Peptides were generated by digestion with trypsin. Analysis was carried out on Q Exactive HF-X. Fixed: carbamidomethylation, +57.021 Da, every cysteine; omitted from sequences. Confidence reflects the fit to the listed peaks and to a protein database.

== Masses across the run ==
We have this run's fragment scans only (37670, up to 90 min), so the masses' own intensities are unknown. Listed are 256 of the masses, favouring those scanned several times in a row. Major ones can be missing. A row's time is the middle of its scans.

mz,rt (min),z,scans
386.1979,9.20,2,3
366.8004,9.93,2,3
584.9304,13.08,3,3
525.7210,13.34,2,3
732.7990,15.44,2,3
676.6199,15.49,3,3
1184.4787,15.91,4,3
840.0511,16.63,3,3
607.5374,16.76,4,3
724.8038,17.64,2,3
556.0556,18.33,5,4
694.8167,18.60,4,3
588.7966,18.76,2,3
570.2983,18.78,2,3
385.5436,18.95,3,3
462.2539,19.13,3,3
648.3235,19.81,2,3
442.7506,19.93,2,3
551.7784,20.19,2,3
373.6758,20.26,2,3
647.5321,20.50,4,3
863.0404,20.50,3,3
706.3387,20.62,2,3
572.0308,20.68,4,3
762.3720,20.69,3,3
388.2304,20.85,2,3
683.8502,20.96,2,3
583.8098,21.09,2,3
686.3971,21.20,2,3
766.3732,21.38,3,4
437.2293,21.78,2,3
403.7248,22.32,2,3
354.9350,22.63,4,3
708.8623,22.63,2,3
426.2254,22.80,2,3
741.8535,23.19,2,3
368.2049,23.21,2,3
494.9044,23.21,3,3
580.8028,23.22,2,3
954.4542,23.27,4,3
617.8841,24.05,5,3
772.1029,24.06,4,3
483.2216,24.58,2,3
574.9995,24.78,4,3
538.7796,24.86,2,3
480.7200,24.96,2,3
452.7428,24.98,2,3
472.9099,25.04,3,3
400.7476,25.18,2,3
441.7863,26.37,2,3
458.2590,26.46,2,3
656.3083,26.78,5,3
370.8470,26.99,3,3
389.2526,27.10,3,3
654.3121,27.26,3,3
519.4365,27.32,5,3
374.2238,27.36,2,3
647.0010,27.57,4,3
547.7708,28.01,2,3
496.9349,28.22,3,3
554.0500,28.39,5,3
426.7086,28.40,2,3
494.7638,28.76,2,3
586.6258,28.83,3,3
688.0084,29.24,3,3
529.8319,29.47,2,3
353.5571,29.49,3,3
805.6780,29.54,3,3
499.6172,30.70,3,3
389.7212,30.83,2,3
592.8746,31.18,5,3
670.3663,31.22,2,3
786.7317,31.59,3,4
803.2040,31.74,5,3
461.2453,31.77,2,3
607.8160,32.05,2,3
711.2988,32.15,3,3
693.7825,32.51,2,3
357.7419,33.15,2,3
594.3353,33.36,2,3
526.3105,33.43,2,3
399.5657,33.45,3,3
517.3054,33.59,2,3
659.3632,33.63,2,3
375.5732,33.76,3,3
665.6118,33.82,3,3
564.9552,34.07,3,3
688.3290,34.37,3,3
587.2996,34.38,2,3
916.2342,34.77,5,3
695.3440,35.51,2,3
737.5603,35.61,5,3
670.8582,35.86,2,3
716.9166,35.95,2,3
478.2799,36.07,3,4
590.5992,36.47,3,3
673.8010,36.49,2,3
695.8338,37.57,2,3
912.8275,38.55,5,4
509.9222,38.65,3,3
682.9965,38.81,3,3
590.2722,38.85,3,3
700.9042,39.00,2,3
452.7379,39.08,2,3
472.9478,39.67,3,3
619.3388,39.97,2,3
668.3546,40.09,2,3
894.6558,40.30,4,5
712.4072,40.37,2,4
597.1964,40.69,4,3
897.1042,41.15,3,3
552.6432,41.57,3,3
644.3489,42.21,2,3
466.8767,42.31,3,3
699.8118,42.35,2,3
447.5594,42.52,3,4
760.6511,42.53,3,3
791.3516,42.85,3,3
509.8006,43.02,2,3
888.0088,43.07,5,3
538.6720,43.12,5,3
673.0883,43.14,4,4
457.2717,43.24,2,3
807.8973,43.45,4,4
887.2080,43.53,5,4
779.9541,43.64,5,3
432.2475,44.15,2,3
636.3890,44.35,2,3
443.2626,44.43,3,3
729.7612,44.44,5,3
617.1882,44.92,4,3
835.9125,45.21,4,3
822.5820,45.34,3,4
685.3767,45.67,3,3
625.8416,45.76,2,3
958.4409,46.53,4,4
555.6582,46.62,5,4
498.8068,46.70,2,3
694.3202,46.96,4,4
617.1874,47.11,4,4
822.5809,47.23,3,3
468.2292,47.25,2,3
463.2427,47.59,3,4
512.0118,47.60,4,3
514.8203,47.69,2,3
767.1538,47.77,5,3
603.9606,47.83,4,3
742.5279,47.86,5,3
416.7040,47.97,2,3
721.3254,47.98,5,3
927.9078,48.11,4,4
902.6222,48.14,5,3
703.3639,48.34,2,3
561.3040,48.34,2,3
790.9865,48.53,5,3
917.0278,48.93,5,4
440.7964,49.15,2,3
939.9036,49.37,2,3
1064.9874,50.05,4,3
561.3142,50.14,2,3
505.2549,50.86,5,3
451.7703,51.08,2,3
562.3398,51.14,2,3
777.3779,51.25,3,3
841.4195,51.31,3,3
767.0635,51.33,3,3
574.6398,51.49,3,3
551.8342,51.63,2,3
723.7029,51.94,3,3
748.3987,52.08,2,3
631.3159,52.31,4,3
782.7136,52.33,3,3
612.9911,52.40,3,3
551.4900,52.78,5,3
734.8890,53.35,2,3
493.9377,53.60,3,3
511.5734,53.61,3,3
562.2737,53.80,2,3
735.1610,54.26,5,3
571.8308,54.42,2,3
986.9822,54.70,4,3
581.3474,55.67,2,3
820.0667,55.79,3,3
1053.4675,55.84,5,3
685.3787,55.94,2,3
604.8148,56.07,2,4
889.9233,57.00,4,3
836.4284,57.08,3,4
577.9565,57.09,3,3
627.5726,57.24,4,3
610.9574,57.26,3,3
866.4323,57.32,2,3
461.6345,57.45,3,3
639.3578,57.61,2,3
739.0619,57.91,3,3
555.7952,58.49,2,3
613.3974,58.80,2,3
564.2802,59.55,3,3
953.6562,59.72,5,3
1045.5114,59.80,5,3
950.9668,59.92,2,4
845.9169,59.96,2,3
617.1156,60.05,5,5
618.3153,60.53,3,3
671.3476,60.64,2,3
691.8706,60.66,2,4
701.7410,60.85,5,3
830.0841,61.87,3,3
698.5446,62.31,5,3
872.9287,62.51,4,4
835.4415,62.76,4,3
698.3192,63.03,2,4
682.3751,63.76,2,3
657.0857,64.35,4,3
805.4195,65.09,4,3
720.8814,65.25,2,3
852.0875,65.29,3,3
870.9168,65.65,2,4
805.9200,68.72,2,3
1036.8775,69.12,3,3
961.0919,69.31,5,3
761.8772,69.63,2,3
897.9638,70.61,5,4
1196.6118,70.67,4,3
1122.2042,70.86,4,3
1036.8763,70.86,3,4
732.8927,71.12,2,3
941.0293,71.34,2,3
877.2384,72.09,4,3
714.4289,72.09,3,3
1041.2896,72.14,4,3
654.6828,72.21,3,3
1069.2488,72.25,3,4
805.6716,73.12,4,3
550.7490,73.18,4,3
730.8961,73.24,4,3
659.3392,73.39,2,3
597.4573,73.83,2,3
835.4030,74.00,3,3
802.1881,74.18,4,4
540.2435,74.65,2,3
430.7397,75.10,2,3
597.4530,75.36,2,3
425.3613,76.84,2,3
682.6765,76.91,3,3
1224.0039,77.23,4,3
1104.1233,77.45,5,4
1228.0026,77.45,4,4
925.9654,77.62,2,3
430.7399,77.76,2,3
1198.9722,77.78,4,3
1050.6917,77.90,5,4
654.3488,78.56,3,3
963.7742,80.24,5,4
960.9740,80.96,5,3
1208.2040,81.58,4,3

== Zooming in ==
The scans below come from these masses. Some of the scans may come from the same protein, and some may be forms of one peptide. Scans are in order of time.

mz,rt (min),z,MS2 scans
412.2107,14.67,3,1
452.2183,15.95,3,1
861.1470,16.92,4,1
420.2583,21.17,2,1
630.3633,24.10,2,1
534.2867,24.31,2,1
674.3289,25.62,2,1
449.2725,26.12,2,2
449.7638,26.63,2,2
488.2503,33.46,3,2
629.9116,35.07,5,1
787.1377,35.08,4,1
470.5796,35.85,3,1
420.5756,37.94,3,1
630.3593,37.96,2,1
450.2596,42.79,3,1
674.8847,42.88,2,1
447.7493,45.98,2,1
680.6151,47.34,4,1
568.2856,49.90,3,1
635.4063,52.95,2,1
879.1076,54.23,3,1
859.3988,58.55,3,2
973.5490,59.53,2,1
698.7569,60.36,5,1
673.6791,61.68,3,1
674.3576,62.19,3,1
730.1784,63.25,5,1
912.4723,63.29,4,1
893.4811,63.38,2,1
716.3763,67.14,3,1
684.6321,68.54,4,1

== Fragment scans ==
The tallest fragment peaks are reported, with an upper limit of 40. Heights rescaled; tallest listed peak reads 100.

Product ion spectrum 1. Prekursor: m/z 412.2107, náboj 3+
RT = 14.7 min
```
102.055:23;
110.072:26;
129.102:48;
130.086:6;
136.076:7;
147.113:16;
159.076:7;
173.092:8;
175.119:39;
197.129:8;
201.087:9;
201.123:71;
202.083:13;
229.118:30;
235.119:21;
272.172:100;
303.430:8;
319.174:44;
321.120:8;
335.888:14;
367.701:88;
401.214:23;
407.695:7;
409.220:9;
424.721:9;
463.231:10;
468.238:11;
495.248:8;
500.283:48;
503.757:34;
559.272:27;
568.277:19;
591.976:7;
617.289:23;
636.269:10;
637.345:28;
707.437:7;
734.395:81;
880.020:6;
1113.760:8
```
Best hit: VEASNPHVEPR (firm)
Fragment matches: 272.172 = y(2), 367.701 = y(6)++, 734.395 = y(6), 201.123 = a(2), 500.283 = y(4), 319.174 = y(5)++, 175.119 = y(1), 503.757 = y(9)++, 229.118 = b(2), 637.345 = y(5), 559.272 = y(10)-H2O++, 110.072 = imm H, 401.214 = y(3), 102.055 = imm E, 235.119 = int PH, 568.277 = y(10)++, 202.083 = int SN, 468.238 = y(8)++, 463.231 = int PHVE, 424.721 = y(7)++, 201.087 = int EA, 173.092 = int EA-CO, 495.248 = y(9)-NH3++, 159.076 = int AS

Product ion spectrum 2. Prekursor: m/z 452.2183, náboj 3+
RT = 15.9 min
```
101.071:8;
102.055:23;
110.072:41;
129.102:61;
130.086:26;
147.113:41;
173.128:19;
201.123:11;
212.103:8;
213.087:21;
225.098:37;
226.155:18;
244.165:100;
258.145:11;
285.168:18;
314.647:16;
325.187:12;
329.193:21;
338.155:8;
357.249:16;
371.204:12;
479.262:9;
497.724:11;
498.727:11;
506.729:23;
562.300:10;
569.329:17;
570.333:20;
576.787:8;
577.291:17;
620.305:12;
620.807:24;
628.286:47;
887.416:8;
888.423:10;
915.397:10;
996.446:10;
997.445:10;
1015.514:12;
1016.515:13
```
Best hit: QTLPGTEPCHSK (good)
Fragment matches: 129.102 = y(1)-H2O, 628.286 = y(5), 110.072 = imm H, 147.113 = y(1), 130.086 = y(1)-NH3, 102.055 = imm E, 506.729 = y(9)++, 213.087 = b(2)-NH3, 314.647 = y(5)++, 371.204 = y(3), 325.187 = b(3)-H2O, 497.724 = y(9)-H2O++, 915.397 = y(8), 479.262 = b(5)-H2O, 338.155 = y(9)+++, 212.103 = b(2)-H2O, 101.071 = a(1)

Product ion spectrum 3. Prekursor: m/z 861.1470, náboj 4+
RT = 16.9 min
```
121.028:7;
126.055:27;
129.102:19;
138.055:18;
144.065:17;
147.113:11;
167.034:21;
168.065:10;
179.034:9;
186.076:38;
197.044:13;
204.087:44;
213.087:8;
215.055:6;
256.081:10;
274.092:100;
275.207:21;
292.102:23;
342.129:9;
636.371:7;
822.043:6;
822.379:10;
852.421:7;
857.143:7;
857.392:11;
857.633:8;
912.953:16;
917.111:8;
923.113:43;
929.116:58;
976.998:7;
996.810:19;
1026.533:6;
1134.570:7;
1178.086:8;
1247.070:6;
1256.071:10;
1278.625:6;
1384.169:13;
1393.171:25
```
Best hit: not identified

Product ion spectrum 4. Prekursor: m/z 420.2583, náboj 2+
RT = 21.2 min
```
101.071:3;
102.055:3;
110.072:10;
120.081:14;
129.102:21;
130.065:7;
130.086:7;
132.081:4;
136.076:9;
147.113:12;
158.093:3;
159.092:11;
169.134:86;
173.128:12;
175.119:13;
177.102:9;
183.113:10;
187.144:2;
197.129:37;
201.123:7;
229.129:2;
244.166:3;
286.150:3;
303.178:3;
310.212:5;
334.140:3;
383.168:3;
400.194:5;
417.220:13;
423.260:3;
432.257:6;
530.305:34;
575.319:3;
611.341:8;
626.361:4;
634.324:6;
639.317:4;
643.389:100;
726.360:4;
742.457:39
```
Best hit: PVILNQR (firm)
Fragment matches: 643.389 = y(5), 169.134 = a(2), 742.457 = y(6), 197.129 = b(2), 530.305 = y(4), 175.119 = y(1), 417.220 = y(3), 310.212 = b(3), 400.194 = y(3)-NH3, 626.361 = y(5)-NH3, 158.093 = y(1)-NH3, 303.178 = y(2), 286.150 = y(2)-NH3, 101.071 = imm Q

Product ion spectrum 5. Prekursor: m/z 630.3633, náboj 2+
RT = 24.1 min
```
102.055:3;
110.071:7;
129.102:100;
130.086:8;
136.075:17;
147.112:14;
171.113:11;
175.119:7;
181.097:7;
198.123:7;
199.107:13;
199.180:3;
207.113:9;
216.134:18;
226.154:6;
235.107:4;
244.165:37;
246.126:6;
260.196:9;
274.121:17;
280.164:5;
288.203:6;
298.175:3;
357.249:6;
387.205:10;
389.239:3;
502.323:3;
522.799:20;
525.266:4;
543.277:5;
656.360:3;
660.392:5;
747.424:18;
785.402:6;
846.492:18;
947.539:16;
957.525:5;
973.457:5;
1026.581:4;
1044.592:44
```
Best hit: SKPTVSSAIELK (firm)
Fragment matches: 129.102 = y(1)-H2O, 1044.592 = y(10), 522.799 = y(10)++, 216.134 = b(2), 846.492 = y(8), 747.424 = y(7), 947.539 = y(9), 147.112 = y(1), 199.107 = b(2)-NH3, 260.196 = y(2), 130.086 = y(1)-NH3, 198.123 = b(2)-H2O, 226.154 = int KP, 660.392 = y(6), 280.164 = int PTV-H2O, 543.277 = int PTVSSA, 1026.581 = y(10)-H2O, 389.239 = y(3), 502.323 = y(4), 102.055 = imm E, 298.175 = int PTV

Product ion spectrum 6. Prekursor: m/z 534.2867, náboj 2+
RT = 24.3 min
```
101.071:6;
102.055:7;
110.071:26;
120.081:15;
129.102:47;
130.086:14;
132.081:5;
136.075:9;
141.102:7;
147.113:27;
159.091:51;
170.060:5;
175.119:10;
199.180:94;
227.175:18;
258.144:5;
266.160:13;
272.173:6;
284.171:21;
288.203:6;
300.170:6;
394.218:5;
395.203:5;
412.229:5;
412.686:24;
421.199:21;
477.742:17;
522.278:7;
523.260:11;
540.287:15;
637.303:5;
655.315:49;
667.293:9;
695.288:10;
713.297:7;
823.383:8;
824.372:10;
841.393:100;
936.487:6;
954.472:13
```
Best hit: LLWDQQHK (firm)
Fragment matches: 841.393 = y(6), 199.180 = a(2), 159.091 = imm W, 655.315 = y(5), 129.102 = y(1)-H2O, 147.113 = y(1), 110.071 = imm H, 412.686 = y(6)-NH3++, 284.171 = y(2), 421.199 = y(6)++, 227.175 = b(2), 477.742 = y(7)++, 540.287 = y(4), 130.086 = y(1)-NH3, 954.472 = y(7), 266.160 = y(2)-H2O, 523.260 = y(4)-NH3, 824.372 = y(6)-NH3, 823.383 = y(6)-H2O, 522.278 = y(4)-H2O, 272.173 = int LW-CO, 101.071 = imm Q, 300.170 = int LW, 412.229 = y(3), 395.203 = y(3)-NH3, 637.303 = y(5)-H2O, 394.218 = y(3)-H2O

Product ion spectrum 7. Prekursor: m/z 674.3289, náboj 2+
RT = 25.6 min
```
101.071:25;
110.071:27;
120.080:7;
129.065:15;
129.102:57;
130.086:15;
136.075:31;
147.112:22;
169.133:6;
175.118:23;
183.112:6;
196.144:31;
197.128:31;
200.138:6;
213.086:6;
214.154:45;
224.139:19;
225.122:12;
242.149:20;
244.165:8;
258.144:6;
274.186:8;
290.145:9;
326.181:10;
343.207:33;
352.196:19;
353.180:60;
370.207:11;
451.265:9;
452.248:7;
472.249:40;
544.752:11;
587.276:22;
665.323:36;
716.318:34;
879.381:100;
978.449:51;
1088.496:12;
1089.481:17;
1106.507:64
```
Best hit: QIQVYEDEPAR (firm)
Fragment matches: 879.381 = y(7), 1106.507 = y(9), 353.180 = b(3)-NH3, 978.449 = y(8), 214.154 = a(2), 472.249 = y(4), 665.323 = prec-H2O++, 716.318 = y(6), 343.207 = y(3), 136.075 = imm Y, 101.071 = a(1), 175.118 = y(1), 587.276 = y(5), 242.149 = b(2), 224.139 = b(2)-H2O, 352.196 = b(3)-H2O, 1089.481 = y(9)-NH3, 1088.496 = y(9)-H2O, 225.122 = b(2)-NH3, 370.207 = b(3), 544.752 = y(9)-H2O++, 326.181 = y(3)-NH3, 451.265 = b(4)-H2O, 452.248 = b(4)-NH3

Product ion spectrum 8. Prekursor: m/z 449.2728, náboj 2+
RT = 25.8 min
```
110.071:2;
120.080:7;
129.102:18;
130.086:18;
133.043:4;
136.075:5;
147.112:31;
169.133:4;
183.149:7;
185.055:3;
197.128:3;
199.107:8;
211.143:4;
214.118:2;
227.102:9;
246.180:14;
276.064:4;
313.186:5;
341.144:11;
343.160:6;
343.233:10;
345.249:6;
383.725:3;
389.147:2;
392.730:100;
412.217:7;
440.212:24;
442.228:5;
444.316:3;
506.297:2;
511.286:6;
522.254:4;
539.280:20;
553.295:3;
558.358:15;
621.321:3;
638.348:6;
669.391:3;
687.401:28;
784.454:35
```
Best hit: LPENVVVK (firm)
Fragment matches: 392.730 = y(7)++, 784.454 = y(7), 147.112 = y(1), 687.401 = y(6), 440.212 = int PENV, 539.280 = int PENVV, 129.102 = y(1)-H2O, 130.086 = y(1)-NH3, 558.358 = y(5), 246.180 = y(2), 341.144 = int PEN, 227.102 = int PE, 199.107 = int PE-CO, 183.149 = a(2), 638.348 = int PENVVV, 345.249 = y(3), 343.160 = int ENV, 442.228 = int ENVV, 313.186 = int NVV, 211.143 = b(2), 444.316 = y(4), 669.391 = y(6)-H2O, 383.725 = y(7)-H2O++, 553.295 = b(5), 214.118 = int NV

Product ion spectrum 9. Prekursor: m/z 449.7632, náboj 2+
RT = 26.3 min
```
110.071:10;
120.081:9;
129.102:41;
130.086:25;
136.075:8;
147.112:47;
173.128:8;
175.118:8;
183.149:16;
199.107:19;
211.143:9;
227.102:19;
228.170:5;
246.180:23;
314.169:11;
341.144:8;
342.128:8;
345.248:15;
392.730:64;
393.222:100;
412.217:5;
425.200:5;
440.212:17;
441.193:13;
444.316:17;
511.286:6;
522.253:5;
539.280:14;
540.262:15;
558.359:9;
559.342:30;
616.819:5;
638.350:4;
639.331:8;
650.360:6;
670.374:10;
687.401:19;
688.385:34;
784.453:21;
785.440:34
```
Compared with scan 8, this peptide measures about 0.98 Da heavier. The peaks in common include scan 8's b(2), y(1), y(2), y(3) and y(4). Moved by the same mass, divided by the ion's charge: that scan's y(5) to 559.342, y(6) to 688.385, y(7) to 785.440, y(7)++ to 393.222.
Best hit: LPEN[Deamidated]VVVK (firm)
Fragment matches: 393.222 = y(7)++, 147.112 = y(1), 129.102 = y(1)-H2O, 688.385 = y(6), 785.440 = y(7), 559.342 = y(5), 130.086 = y(1)-NH3, 246.180 = y(2), 199.107 = int PE-CO, 227.102 = int PE, 444.316 = y(4), 183.149 = a(2), 540.262 = int PEN[Deamidated]VV, 345.248 = y(3), 441.193 = int PEN[Deamidated]V, 314.169 = int N[Deamidated]VV, 670.374 = y(6)-H2O, 211.143 = b(2), 639.331 = int PEN[Deamidated]VVV, 342.128 = int PEN[Deamidated], 228.170 = y(2)-H2O

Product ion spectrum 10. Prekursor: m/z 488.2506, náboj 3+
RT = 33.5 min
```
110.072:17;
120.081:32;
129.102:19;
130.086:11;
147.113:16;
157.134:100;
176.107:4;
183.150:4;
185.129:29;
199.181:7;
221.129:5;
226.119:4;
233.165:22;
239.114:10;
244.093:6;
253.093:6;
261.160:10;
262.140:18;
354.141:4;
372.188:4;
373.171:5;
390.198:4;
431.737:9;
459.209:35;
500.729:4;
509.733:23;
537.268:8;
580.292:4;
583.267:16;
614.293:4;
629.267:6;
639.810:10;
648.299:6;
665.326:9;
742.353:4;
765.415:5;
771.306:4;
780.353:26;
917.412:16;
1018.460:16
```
Best hit: ALLFTHDQFQDK (firm)
Fragment matches: 157.134 = a(2), 459.209 = y(7)++, 120.081 = imm F, 185.129 = b(2), 780.353 = y(6), 509.733 = y(8)++, 233.165 = int LF-CO, 129.102 = y(1)-H2O, 262.140 = y(2), 110.072 = imm H, 147.113 = y(1), 583.267 = y(9)++, 917.412 = y(7), 1018.460 = y(8), 130.086 = y(1)-NH3, 639.810 = y(10)++, 239.114 = int TH, 261.160 = int LF, 665.326 = y(5), 537.268 = y(4), 253.093 = int HD, 244.093 = int DQ, 648.299 = y(5)-NH3, 373.171 = y(3)-NH3, 354.141 = int THD, 372.188 = y(3)-H2O, 500.729 = y(8)-H2O++, 390.198 = y(3)

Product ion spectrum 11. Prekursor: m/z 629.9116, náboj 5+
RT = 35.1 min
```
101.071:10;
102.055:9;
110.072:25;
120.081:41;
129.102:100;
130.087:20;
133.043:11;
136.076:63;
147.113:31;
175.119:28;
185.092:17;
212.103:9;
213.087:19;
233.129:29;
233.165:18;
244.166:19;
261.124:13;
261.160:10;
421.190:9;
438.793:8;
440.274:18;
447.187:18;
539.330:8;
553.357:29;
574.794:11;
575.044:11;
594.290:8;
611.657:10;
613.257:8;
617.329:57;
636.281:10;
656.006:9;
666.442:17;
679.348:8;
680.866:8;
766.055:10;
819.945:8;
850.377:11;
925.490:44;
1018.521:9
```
Best hit: FLCTGGVDPYADPNTCKGDSGGPLIIHKR (good)
Fragment matches: 136.076 = imm Y, 617.329 = y(17)+++, 925.490 = y(17)++, 120.081 = imm F, 553.357 = y(4), 233.129 = int PY-CO, 175.119 = y(1), 110.072 = imm H, 213.087 = int DP, 447.187 = int DPYA, 233.165 = a(2), 440.274 = y(3), 185.092 = int DP-CO, 666.442 = y(5), 261.124 = int PY, 850.377 = b(8), 133.043 = imm C(cam), 636.281 = b(6), 766.055 = y(21)+++, 261.160 = b(2), 1018.521 = y(19)++, 421.190 = b(3), 212.103 = int PN, 438.793 = y(7)++, 539.330 = y(10)++, 819.945 = y(15)++, 679.348 = y(19)+++

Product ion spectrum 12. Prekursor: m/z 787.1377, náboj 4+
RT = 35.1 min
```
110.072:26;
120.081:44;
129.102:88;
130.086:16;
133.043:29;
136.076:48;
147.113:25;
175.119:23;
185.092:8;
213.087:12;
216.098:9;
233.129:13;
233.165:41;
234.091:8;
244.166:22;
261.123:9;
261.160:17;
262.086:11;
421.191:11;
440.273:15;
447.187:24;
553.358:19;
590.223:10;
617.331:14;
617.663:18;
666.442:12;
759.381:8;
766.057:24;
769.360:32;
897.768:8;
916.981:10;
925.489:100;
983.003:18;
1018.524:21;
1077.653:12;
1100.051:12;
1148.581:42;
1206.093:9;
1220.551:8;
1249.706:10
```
Same neutral mass as scan 11, in a different charge state and at about the same time. Recurring here: scan 11's y(1), y(3), y(4), y(5), y(17)++, y(17)+++, y(19)++ and y(21)+++.
Best hit: FLCTGGVDPYADPNTCKGDSGGPLIIHKR (firm)
Fragment matches: 925.489 = y(17)++, 136.076 = imm Y, 120.081 = imm F, 1148.581 = y(21)++, 233.165 = a(2), 133.043 = imm C(cam), 110.072 = imm H, 766.057 = y(21)+++, 447.187 = int DPYA, 175.119 = y(1), 1018.524 = y(19)++, 553.358 = y(4), 983.003 = y(18)++, 617.663 = y(17)+++ M+1, 261.160 = b(2), 440.273 = y(3), 617.331 = y(17)+++, 233.129 = int PY-CO, 213.087 = int DP, 1077.653 = y(10), 666.442 = y(5), 1100.051 = y(20)++, 421.191 = b(3), 262.086 = int CT, 916.981 = y(17)-NH3++, 1249.706 = y(12), 261.123 = int PY, 216.098 = int NT, 1206.093 = y(22)++, 185.092 = int DP-CO, 234.091 = int CT-CO

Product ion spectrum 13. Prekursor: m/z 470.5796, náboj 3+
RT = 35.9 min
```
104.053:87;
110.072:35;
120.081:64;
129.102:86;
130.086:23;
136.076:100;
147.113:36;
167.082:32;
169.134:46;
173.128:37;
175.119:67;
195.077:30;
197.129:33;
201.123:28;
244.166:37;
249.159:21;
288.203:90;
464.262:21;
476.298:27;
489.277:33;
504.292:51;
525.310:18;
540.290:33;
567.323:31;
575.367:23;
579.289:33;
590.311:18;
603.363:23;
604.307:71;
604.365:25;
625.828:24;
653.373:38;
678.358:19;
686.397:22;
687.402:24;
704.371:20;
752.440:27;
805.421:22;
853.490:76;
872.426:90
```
Best hit: MGGDPVTVIHDIR (firm)
Fragment matches: 288.203 = y(2), 104.053 = imm M, 853.490 = y(7), 175.119 = y(1), 653.373 = y(5), 110.072 = imm H, 540.290 = y(4), 752.440 = y(6), 525.310 = y(9)++

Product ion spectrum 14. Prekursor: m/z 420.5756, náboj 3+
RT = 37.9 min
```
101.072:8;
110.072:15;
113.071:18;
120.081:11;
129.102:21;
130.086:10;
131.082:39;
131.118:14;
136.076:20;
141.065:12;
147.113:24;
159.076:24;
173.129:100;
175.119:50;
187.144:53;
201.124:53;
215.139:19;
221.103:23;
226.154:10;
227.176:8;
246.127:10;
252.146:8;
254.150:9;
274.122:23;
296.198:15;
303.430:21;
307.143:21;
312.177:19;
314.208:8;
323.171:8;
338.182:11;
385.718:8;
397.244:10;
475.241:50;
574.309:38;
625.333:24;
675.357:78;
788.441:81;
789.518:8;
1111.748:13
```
Best hit: GTISILTVYHR (firm)
Fragment matches: 173.129 = int IS-CO, 788.441 = y(6), 675.357 = y(5), 187.144 = int TI-CO, 201.124 = int IS, 475.241 = y(3), 175.119 = y(1), 131.082 = a(2), 574.309 = y(4), 159.076 = b(2), 136.076 = imm Y, 215.139 = int TI, 312.177 = y(2), 110.072 = imm H, 296.198 = int ISI-H2O, 141.065 = b(2)-H2O, 338.182 = y(5)++, 254.150 = b(3)-H2O, 227.176 = int IL, 385.718 = y(6)-H2O++, 314.208 = int ISI

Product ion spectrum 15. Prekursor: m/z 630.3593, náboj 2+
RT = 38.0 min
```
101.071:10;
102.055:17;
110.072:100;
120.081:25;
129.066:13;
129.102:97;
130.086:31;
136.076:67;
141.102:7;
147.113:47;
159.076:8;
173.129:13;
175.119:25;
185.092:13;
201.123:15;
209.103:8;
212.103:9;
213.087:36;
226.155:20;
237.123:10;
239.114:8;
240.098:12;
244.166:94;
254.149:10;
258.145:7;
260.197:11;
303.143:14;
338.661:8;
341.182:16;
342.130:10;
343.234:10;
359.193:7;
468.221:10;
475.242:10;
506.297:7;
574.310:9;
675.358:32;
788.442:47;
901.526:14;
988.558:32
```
Same neutral mass as scan 14, at another charge and at about the same time. Shared peaks include scan 14's b(2), y(1), y(3), y(4), y(5) and y(6).
Best hit: GTISILTVYHR (firm)
Fragment matches: 110.072 = imm H, 244.166 = a(3), 136.076 = imm Y, 788.442 = y(6), 988.558 = y(8), 675.358 = y(5), 175.119 = y(1), 341.182 = b(4)-H2O, 201.123 = int IS, 901.526 = y(7), 173.129 = int IS-CO, 475.242 = y(3), 254.149 = b(3)-H2O, 574.310 = y(4), 159.076 = b(2), 359.193 = b(4)

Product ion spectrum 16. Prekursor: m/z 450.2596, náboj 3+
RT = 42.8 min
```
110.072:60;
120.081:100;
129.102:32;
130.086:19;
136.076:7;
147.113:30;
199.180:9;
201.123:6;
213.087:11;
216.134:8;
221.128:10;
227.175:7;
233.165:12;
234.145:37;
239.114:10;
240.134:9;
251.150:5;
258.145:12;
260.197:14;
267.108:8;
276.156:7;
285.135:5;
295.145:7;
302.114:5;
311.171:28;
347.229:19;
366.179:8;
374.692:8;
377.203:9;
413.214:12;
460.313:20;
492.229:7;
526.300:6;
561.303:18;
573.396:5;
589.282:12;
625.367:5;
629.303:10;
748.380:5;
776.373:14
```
Best hit: ITHYNFLILSK (firm)
Fragment matches: 120.081 = imm F, 110.072 = imm H, 234.145 = y(2), 129.102 = y(1)-H2O, 147.113 = y(1), 460.313 = y(4), 130.086 = y(1)-NH3, 347.229 = y(3), 776.373 = b(6), 239.114 = int TH, 629.303 = b(5), 199.180 = int LI-CO, 216.134 = y(2)-H2O, 136.076 = imm Y, 227.175 = int LI, 201.123 = int LS, 573.396 = y(5), 748.380 = a(6)

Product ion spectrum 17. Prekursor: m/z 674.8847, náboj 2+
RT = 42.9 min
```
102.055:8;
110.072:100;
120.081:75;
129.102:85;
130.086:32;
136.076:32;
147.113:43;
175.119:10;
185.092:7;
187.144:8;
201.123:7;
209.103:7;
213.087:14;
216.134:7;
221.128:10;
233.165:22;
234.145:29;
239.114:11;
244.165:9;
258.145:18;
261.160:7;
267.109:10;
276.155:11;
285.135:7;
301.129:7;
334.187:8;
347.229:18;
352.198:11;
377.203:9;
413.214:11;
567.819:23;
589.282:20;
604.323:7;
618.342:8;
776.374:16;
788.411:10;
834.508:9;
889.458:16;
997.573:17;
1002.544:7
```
The same neutral mass as scan 16, at another charge and at about the same time. Shared peaks include that scan's b(6), y(1), y(2) and y(3).
Best hit: ITHYNFLILSK (firm)
Fragment matches: 110.072 = imm H, 129.102 = y(1)-H2O, 120.081 = imm F, 147.113 = y(1), 130.086 = y(1)-NH3, 136.076 = imm Y, 234.145 = y(2), 567.819 = y(9)++, 233.165 = int FL-CO, 347.229 = y(3), 997.573 = y(8), 889.458 = b(7), 776.374 = b(6), 352.198 = b(3), 239.114 = int TH, 834.508 = y(7), 187.144 = a(2), 618.342 = y(10)++, 334.187 = b(3)-H2O, 301.129 = int HY, 216.134 = y(2)-H2O, 1002.544 = b(8), 201.123 = int LS, 261.160 = int FL

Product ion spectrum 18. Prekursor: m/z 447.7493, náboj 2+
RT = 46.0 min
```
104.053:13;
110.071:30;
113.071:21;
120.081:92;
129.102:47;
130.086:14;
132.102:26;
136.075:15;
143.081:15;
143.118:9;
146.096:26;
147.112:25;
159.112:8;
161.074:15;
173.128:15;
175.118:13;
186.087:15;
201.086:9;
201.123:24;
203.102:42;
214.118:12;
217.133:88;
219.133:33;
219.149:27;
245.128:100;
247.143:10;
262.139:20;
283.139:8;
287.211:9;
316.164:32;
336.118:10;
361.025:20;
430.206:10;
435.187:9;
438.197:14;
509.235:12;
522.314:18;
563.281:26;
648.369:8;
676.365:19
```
Best hit: KDGYVLSL (fair)
Fragment matches: 219.133 = y(2), 563.281 = b(5), 132.102 = y(1), 201.123 = y(2)-H2O, 676.365 = b(6), 136.075 = imm Y, 283.139 = b(3)-H2O, 648.369 = a(6)

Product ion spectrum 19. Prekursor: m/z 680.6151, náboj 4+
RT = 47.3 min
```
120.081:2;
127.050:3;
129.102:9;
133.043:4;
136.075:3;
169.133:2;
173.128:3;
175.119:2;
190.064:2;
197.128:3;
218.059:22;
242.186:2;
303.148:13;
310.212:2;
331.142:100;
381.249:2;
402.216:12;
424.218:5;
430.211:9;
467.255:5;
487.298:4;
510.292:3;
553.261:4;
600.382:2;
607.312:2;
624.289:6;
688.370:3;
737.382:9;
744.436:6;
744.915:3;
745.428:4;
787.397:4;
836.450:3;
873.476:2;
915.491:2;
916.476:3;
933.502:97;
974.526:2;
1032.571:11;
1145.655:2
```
Best hit: LKYETTIRPICLPCTEGSIQALR (good)
Fragment matches: 744.436 = y(7), 487.298 = y(4), 133.043 = imm C(cam), 688.370 = b(11)++, 744.915 = b(12)++, 136.075 = imm Y, 873.476 = y(8), 974.526 = y(9), 175.119 = y(1), 242.186 = b(2), 600.382 = y(5)

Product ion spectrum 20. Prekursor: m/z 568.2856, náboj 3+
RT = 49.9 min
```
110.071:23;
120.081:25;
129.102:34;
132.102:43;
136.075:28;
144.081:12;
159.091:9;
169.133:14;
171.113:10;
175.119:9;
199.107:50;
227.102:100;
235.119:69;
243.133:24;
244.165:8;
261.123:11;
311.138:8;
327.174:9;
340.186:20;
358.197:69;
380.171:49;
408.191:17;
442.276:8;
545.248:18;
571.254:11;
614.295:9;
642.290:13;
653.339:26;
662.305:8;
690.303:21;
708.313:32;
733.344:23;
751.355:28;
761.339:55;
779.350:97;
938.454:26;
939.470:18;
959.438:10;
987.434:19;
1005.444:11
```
Best hit: TPQYFKPGMPFSFR (good)
Fragment matches: 199.107 = b(2), 136.075 = imm Y, 938.454 = y(8), 653.339 = y(5), 120.081 = imm F, 171.113 = a(2), 175.119 = y(1), 327.174 = y(5)++

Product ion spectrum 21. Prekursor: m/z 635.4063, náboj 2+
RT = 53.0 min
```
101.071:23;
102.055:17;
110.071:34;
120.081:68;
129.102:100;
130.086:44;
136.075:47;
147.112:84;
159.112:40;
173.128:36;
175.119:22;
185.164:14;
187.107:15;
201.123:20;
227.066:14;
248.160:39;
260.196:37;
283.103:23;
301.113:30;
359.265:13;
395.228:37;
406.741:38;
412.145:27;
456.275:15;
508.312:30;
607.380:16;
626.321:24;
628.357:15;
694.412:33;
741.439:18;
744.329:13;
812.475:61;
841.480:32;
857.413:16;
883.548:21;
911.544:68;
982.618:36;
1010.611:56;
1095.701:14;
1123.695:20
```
Best hit: NRPFLIAVVLK (firm)
Fragment matches: 129.102 = y(1)-H2O, 147.112 = y(1), 120.081 = imm F, 911.544 = b(8), 812.475 = b(7), 1010.611 = b(9), 130.086 = y(1)-NH3, 406.741 = b(7)++, 260.196 = y(2), 982.618 = a(9), 883.548 = a(8), 1123.695 = b(10), 741.439 = b(6), 456.275 = b(8)++, 628.357 = b(5), 1095.701 = a(10), 359.265 = y(3)

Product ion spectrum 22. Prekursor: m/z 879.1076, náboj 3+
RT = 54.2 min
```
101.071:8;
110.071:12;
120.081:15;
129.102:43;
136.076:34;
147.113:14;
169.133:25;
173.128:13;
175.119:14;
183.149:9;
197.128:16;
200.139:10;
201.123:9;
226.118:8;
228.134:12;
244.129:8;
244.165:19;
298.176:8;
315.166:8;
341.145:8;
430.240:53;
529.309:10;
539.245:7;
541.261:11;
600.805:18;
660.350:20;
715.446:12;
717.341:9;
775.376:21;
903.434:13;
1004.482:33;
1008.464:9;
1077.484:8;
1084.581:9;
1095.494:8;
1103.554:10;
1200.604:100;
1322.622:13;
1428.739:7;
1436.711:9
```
Best hit: DKLSDSAYQSINIPVTQDMVPSAR (firm)
Fragment matches: 1200.604 = y(11), 430.240 = y(4), 136.076 = imm Y, 1004.482 = y(9), 169.133 = int PV-CO, 775.376 = y(7), 660.350 = y(6), 600.805 = y(11)++, 197.128 = int PV, 175.119 = y(1), 903.434 = y(8), 173.128 = int LS-CO, 1322.622 = b(12), 228.134 = int IN, 541.261 = b(5)-H2O, 529.309 = y(5), 1103.554 = y(10), 200.139 = int IN-CO, 201.123 = int LS, 717.341 = b(7), 1008.464 = b(9), 226.118 = b(2)-H2O, 1077.484 = b(10)-H2O, 1095.494 = b(10), 244.129 = b(2), 298.176 = int PVT, 315.166 = int SIN, 101.071 = imm Q, 539.245 = b(10)-H2O++

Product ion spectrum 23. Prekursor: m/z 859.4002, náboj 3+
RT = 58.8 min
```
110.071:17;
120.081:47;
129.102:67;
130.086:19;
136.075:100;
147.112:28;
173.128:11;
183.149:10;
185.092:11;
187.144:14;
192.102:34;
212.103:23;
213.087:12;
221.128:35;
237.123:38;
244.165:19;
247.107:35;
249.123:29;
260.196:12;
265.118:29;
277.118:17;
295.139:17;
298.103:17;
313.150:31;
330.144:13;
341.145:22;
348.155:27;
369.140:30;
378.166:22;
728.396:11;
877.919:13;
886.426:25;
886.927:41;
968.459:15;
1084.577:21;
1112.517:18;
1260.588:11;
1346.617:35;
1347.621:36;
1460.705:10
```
Best hit: YTTFEYPNTISFSCHTGFYLK (good)
Fragment matches: 136.075 = imm Y, 129.102 = y(1)-H2O, 120.081 = imm F, 886.927 = y(15)++ M+1, 237.123 = a(2), 1347.621 = y(11) M+1, 221.128 = int TF-CO, 247.107 = b(2)-H2O, 1346.617 = y(11), 313.150 = int PNT, 249.123 = int TF, 265.118 = b(2), 147.112 = y(1), 348.155 = b(3)-H2O, 886.426 = y(15)++, 212.103 = int PN, 378.166 = int TFE, 130.086 = y(1)-NH3, 1112.517 = y(9), 110.071 = imm H, 277.118 = int FE, 295.139 = int PNT-H2O, 877.919 = y(15)-NH3++, 260.196 = y(2), 728.396 = y(6)

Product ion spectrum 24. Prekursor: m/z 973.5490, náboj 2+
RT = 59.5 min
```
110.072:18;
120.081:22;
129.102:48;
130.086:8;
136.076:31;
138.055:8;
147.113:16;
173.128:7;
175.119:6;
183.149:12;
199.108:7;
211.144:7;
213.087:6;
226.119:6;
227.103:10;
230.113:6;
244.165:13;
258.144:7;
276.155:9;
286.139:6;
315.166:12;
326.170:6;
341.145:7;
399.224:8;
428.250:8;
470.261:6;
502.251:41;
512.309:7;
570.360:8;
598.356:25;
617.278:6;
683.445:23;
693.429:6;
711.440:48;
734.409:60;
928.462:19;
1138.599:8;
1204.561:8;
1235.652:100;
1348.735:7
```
Best hit: KADIGLLPPLPTLDPEEK (firm)
Fragment matches: 1235.652 = y(11), 711.440 = b(7), 129.102 = y(1)-H2O, 502.251 = y(4), 598.356 = b(6), 683.445 = a(7), 928.462 = y(8), 147.113 = y(1), 315.166 = b(3), 183.149 = int LP-CO, 227.103 = int PE, 276.155 = y(2), 570.360 = a(6), 130.086 = y(1)-NH3, 399.224 = int DIGL, 1138.599 = y(10), 428.250 = b(4), 1348.735 = y(12), 211.144 = int LP, 258.144 = y(2)-H2O, 199.108 = int PT, 693.429 = b(7)-H2O, 326.170 = int LDP, 213.087 = int DP, 286.139 = int DIG, 617.278 = y(5)

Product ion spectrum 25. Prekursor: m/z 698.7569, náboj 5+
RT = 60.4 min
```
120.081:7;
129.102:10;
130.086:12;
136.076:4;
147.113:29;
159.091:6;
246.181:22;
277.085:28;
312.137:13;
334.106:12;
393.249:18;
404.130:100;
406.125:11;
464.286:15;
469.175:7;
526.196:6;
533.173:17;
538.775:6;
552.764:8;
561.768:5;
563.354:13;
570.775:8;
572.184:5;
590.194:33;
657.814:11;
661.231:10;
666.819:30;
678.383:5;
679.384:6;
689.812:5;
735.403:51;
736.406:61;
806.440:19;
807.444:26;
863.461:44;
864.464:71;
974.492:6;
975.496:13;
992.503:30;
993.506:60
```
Best hit: APATEAGHSAAAWLLTAQGSGTHSPLYHFLLEGK (tentative)
Fragment matches: 147.113 = y(1), 130.086 = y(1)-NH3, 129.102 = y(1)-H2O, 120.081 = imm F, 159.091 = imm W, 136.076 = imm Y

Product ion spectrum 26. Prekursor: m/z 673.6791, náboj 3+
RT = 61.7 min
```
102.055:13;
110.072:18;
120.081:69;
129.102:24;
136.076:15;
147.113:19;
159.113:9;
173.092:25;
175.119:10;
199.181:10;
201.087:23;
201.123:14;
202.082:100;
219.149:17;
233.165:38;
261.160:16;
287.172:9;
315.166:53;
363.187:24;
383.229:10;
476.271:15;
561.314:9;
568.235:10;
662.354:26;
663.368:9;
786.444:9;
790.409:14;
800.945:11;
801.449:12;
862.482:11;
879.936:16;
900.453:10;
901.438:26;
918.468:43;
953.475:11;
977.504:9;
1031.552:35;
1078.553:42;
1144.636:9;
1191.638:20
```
Best hit: IFVEDSHITDSLTWLSR (firm)
Fragment matches: 120.081 = imm F, 1078.553 = y(9), 233.165 = a(2), 1191.638 = y(10), 110.072 = imm H, 261.160 = b(2), 879.936 = y(15)++, 102.055 = imm E, 862.482 = y(7), 953.475 = y(16)++, 175.119 = y(1), 977.504 = y(8), 561.314 = y(4)

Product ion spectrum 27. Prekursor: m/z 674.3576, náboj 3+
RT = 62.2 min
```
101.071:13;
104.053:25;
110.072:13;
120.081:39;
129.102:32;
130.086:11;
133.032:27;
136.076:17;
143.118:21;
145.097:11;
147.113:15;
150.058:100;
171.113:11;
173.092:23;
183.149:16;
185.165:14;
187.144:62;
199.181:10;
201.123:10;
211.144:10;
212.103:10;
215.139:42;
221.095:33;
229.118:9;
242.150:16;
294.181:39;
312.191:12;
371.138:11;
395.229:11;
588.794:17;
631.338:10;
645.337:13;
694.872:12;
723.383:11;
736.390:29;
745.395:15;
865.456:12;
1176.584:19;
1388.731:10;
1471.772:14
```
Best hit: TILQMSLDHHIVTPLTAM (good)
Fragment matches: 150.058 = y(1), 187.144 = a(2), 215.139 = b(2), 294.181 = int TPL-H2O, 221.095 = y(2), 736.390 = b(13)-H2O++, 104.053 = imm M, 173.092 = int TA, 1176.584 = b(10), 588.794 = b(10)++, 183.149 = int PL-CO, 242.150 = int LQ, 745.395 = b(13)++, 1471.772 = b(13)-H2O, 101.071 = imm Q, 645.337 = b(11)++, 110.072 = imm H, 312.191 = int TPL, 694.872 = b(12)++, 145.097 = int TA-CO, 201.123 = int SL, 1388.731 = b(12), 211.144 = int PL, 229.118 = int LD

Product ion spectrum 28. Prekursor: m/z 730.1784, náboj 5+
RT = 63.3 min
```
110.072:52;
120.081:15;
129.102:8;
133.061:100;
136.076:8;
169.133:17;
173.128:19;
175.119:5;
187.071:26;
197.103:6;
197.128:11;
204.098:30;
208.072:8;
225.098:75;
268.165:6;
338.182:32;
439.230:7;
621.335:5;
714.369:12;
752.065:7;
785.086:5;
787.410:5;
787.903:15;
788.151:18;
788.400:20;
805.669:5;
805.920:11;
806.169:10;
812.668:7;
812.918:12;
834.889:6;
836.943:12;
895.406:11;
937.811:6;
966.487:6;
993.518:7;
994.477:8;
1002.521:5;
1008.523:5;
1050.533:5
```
Best hit: SHLTSISVFVDHHLVPSFHLVAFYYHGGVPVAN (good)
Fragment matches: 133.061 = y(1), 225.098 = b(2), 110.072 = imm H, 338.182 = b(3), 204.098 = y(2), 187.071 = y(2)-NH3, 169.133 = int VP-CO, 120.081 = imm F, 714.369 = b(19)+++, 836.943 = b(15)++, 197.128 = int VP, 136.076 = imm Y, 752.065 = b(20)+++, 439.230 = b(4), 993.518 = b(18)-H2O++, 197.103 = a(2), 268.165 = int PVA, 787.410 = b(14)++, 785.086 = b(21)+++, 1002.521 = b(18)++, 621.335 = b(6)-H2O

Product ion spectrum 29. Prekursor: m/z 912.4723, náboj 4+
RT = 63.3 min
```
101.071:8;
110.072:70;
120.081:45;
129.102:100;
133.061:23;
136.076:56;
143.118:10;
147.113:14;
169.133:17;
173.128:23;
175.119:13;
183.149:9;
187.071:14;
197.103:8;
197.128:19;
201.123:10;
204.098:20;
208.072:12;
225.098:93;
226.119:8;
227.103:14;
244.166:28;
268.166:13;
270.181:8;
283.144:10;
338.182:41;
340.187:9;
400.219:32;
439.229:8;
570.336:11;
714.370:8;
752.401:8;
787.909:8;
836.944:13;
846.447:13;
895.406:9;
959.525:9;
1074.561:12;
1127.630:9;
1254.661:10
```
The same neutral mass as scan 28, in a different charge state and at about the same time. Recurring here: scan 28's b(2), b(3), b(4), b(15)++, b(19)+++, y(1) and y(2).
Best hit: SHLTSISVFVDHHLVPSFHLVAFYYHGGVPVAN (good)
Fragment matches: 225.098 = b(2), 110.072 = imm H, 136.076 = imm Y, 120.081 = imm F, 338.182 = b(3), 400.219 = y(4), 133.061 = y(1), 173.128 = int SI-CO, 204.098 = y(2), 197.128 = int VP, 169.133 = int VP-CO, 187.071 = y(2)-NH3, 268.166 = int PVA, 836.944 = b(15)++, 201.123 = int SI, 197.103 = a(2), 714.370 = b(19)+++, 439.229 = b(4)

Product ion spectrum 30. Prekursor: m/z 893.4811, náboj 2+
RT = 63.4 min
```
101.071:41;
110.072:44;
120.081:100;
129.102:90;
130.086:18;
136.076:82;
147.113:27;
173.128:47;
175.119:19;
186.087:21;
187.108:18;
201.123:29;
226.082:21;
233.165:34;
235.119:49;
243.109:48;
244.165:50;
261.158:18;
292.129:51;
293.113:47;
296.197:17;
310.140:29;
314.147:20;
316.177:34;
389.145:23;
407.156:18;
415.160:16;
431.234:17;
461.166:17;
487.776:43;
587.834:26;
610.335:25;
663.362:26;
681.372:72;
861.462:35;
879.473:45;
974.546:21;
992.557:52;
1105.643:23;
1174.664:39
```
Best hit: HPVLYAPTILSVANQY (good)
Fragment matches: 136.076 = imm Y, 681.372 = b(6), 992.557 = b(9), 292.129 = y(2)-H2O, 235.119 = b(2), 243.109 = int NQ, 173.128 = int LS-CO, 293.113 = y(2)-NH3, 879.473 = b(8), 110.072 = imm H, 487.776 = b(9)-H2O++, 101.071 = imm Q, 1174.664 = b(11)-H2O, 861.462 = b(8)-H2O, 316.177 = b(3)-H2O, 201.123 = int LS, 310.140 = y(2), 587.834 = b(11)-H2O++, 663.362 = b(6)-H2O, 610.335 = b(5), 1105.643 = b(10), 186.087 = int AN, 974.546 = b(9)-H2O, 314.147 = int ANQ, 407.156 = y(3)-NH3, 187.108 = int SV, 431.234 = b(8)-H2O++

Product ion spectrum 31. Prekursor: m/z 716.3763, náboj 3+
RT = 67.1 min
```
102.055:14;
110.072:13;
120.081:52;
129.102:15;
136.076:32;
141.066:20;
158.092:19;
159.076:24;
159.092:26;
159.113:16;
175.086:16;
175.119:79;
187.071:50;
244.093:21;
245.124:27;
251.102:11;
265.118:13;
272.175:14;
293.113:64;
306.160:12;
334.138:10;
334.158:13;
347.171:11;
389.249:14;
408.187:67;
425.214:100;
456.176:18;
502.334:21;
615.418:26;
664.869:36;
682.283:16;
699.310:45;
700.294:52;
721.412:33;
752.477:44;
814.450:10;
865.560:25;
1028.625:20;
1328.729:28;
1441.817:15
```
Best hit: GEGEFWLGNEYLHLLTLR (good)
Fragment matches: 175.119 = y(1), 293.113 = int EY, 120.081 = imm F, 187.071 = b(2), 752.477 = y(6), 664.869 = y(11)++, 721.412 = y(12)++, 136.076 = imm Y, 1328.729 = y(11), 615.418 = y(5), 159.092 = imm W, 865.560 = y(7), 159.076 = a(2), 502.334 = y(4), 244.093 = b(3), 1028.625 = y(8), 158.092 = y(1)-NH3, 1441.817 = y(12), 102.055 = imm E, 389.249 = y(3), 265.118 = int EY-CO, 110.072 = imm H, 814.450 = y(13)++, 334.138 = int GEF

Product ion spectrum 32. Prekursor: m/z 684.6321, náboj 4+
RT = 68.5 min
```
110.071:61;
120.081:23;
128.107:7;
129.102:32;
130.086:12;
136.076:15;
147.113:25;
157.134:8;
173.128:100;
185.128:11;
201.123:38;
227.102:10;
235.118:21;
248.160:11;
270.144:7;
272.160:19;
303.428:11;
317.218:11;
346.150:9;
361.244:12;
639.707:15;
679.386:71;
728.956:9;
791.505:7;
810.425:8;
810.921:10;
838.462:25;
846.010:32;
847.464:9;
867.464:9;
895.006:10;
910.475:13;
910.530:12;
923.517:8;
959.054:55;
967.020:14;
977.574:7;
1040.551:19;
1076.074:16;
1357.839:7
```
Best hit: SISIALAFLSLGAHDHTVTEILEGLK (good)
Fragment matches: 173.128 = a(2), 110.071 = imm H, 201.123 = b(2), 129.102 = y(1)-H2O, 147.113 = y(1), 120.081 = imm F, 1040.551 = y(19)++, 272.160 = int SIA, 1076.074 = y(20)++, 967.020 = y(18)++, 910.475 = y(17)++, 130.086 = y(1)-NH3, 317.218 = y(3), 185.128 = int IA, 810.921 = y(15)++ M+1, 157.134 = int IA-CO, 810.425 = y(15)++, 270.144 = b(3)-H2O

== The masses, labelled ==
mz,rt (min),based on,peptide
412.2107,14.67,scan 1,VEASNPHVEPR
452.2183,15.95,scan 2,QTLPGTEPCHSK
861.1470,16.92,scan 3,not assigned
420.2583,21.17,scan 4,PVILNQR
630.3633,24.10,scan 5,SKPTVSSAIELK
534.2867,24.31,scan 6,LLWDQQHK
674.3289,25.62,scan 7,QIQVYEDEPAR
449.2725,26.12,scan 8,LPENVVVK
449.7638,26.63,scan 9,LPEN[Deamidated]VVVK
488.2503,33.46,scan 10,ALLFTHDQFQDK
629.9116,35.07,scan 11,FLCTGGVDPYADPNTCKGDSGGPLIIHKR
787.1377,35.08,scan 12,FLCTGGVDPYADPNTCKGDSGGPLIIHKR
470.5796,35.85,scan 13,MGGDPVTVIHDIR
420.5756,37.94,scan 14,GTISILTVYHR
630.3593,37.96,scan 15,GTISILTVYHR
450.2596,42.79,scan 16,ITHYNFLILSK
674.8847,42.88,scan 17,ITHYNFLILSK
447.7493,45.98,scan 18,KDGYVLSL (uncertain)
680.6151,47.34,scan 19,LKYETTIRPICLPCTEGSIQALR
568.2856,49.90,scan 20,TPQYFKPGMPFSFR
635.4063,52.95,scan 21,NRPFLIAVVLK
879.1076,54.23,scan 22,DKLSDSAYQSINIPVTQDMVPSAR
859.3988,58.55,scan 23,YTTFEYPNTISFSCHTGFYLK
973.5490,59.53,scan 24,KADIGLLPPLPTLDPEEK
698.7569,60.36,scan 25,APATEAGHSAAAWLLTAQGSGTHSPLYHFLLEGK (uncertain)
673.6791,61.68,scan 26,IFVEDSHITDSLTWLSR
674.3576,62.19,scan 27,TILQMSLDHHIVTPLTAM
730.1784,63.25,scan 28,SHLTSISVFVDHHLVPSFHLVAFYYHGGVPVAN
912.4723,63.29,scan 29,SHLTSISVFVDHHLVPSFHLVAFYYHGGVPVAN
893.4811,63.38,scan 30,HPVLYAPTILSVANQY
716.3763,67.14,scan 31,GEGEFWLGNEYLHLLTLR
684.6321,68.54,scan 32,SISIALAFLSLGAHDHTVTEILEGLK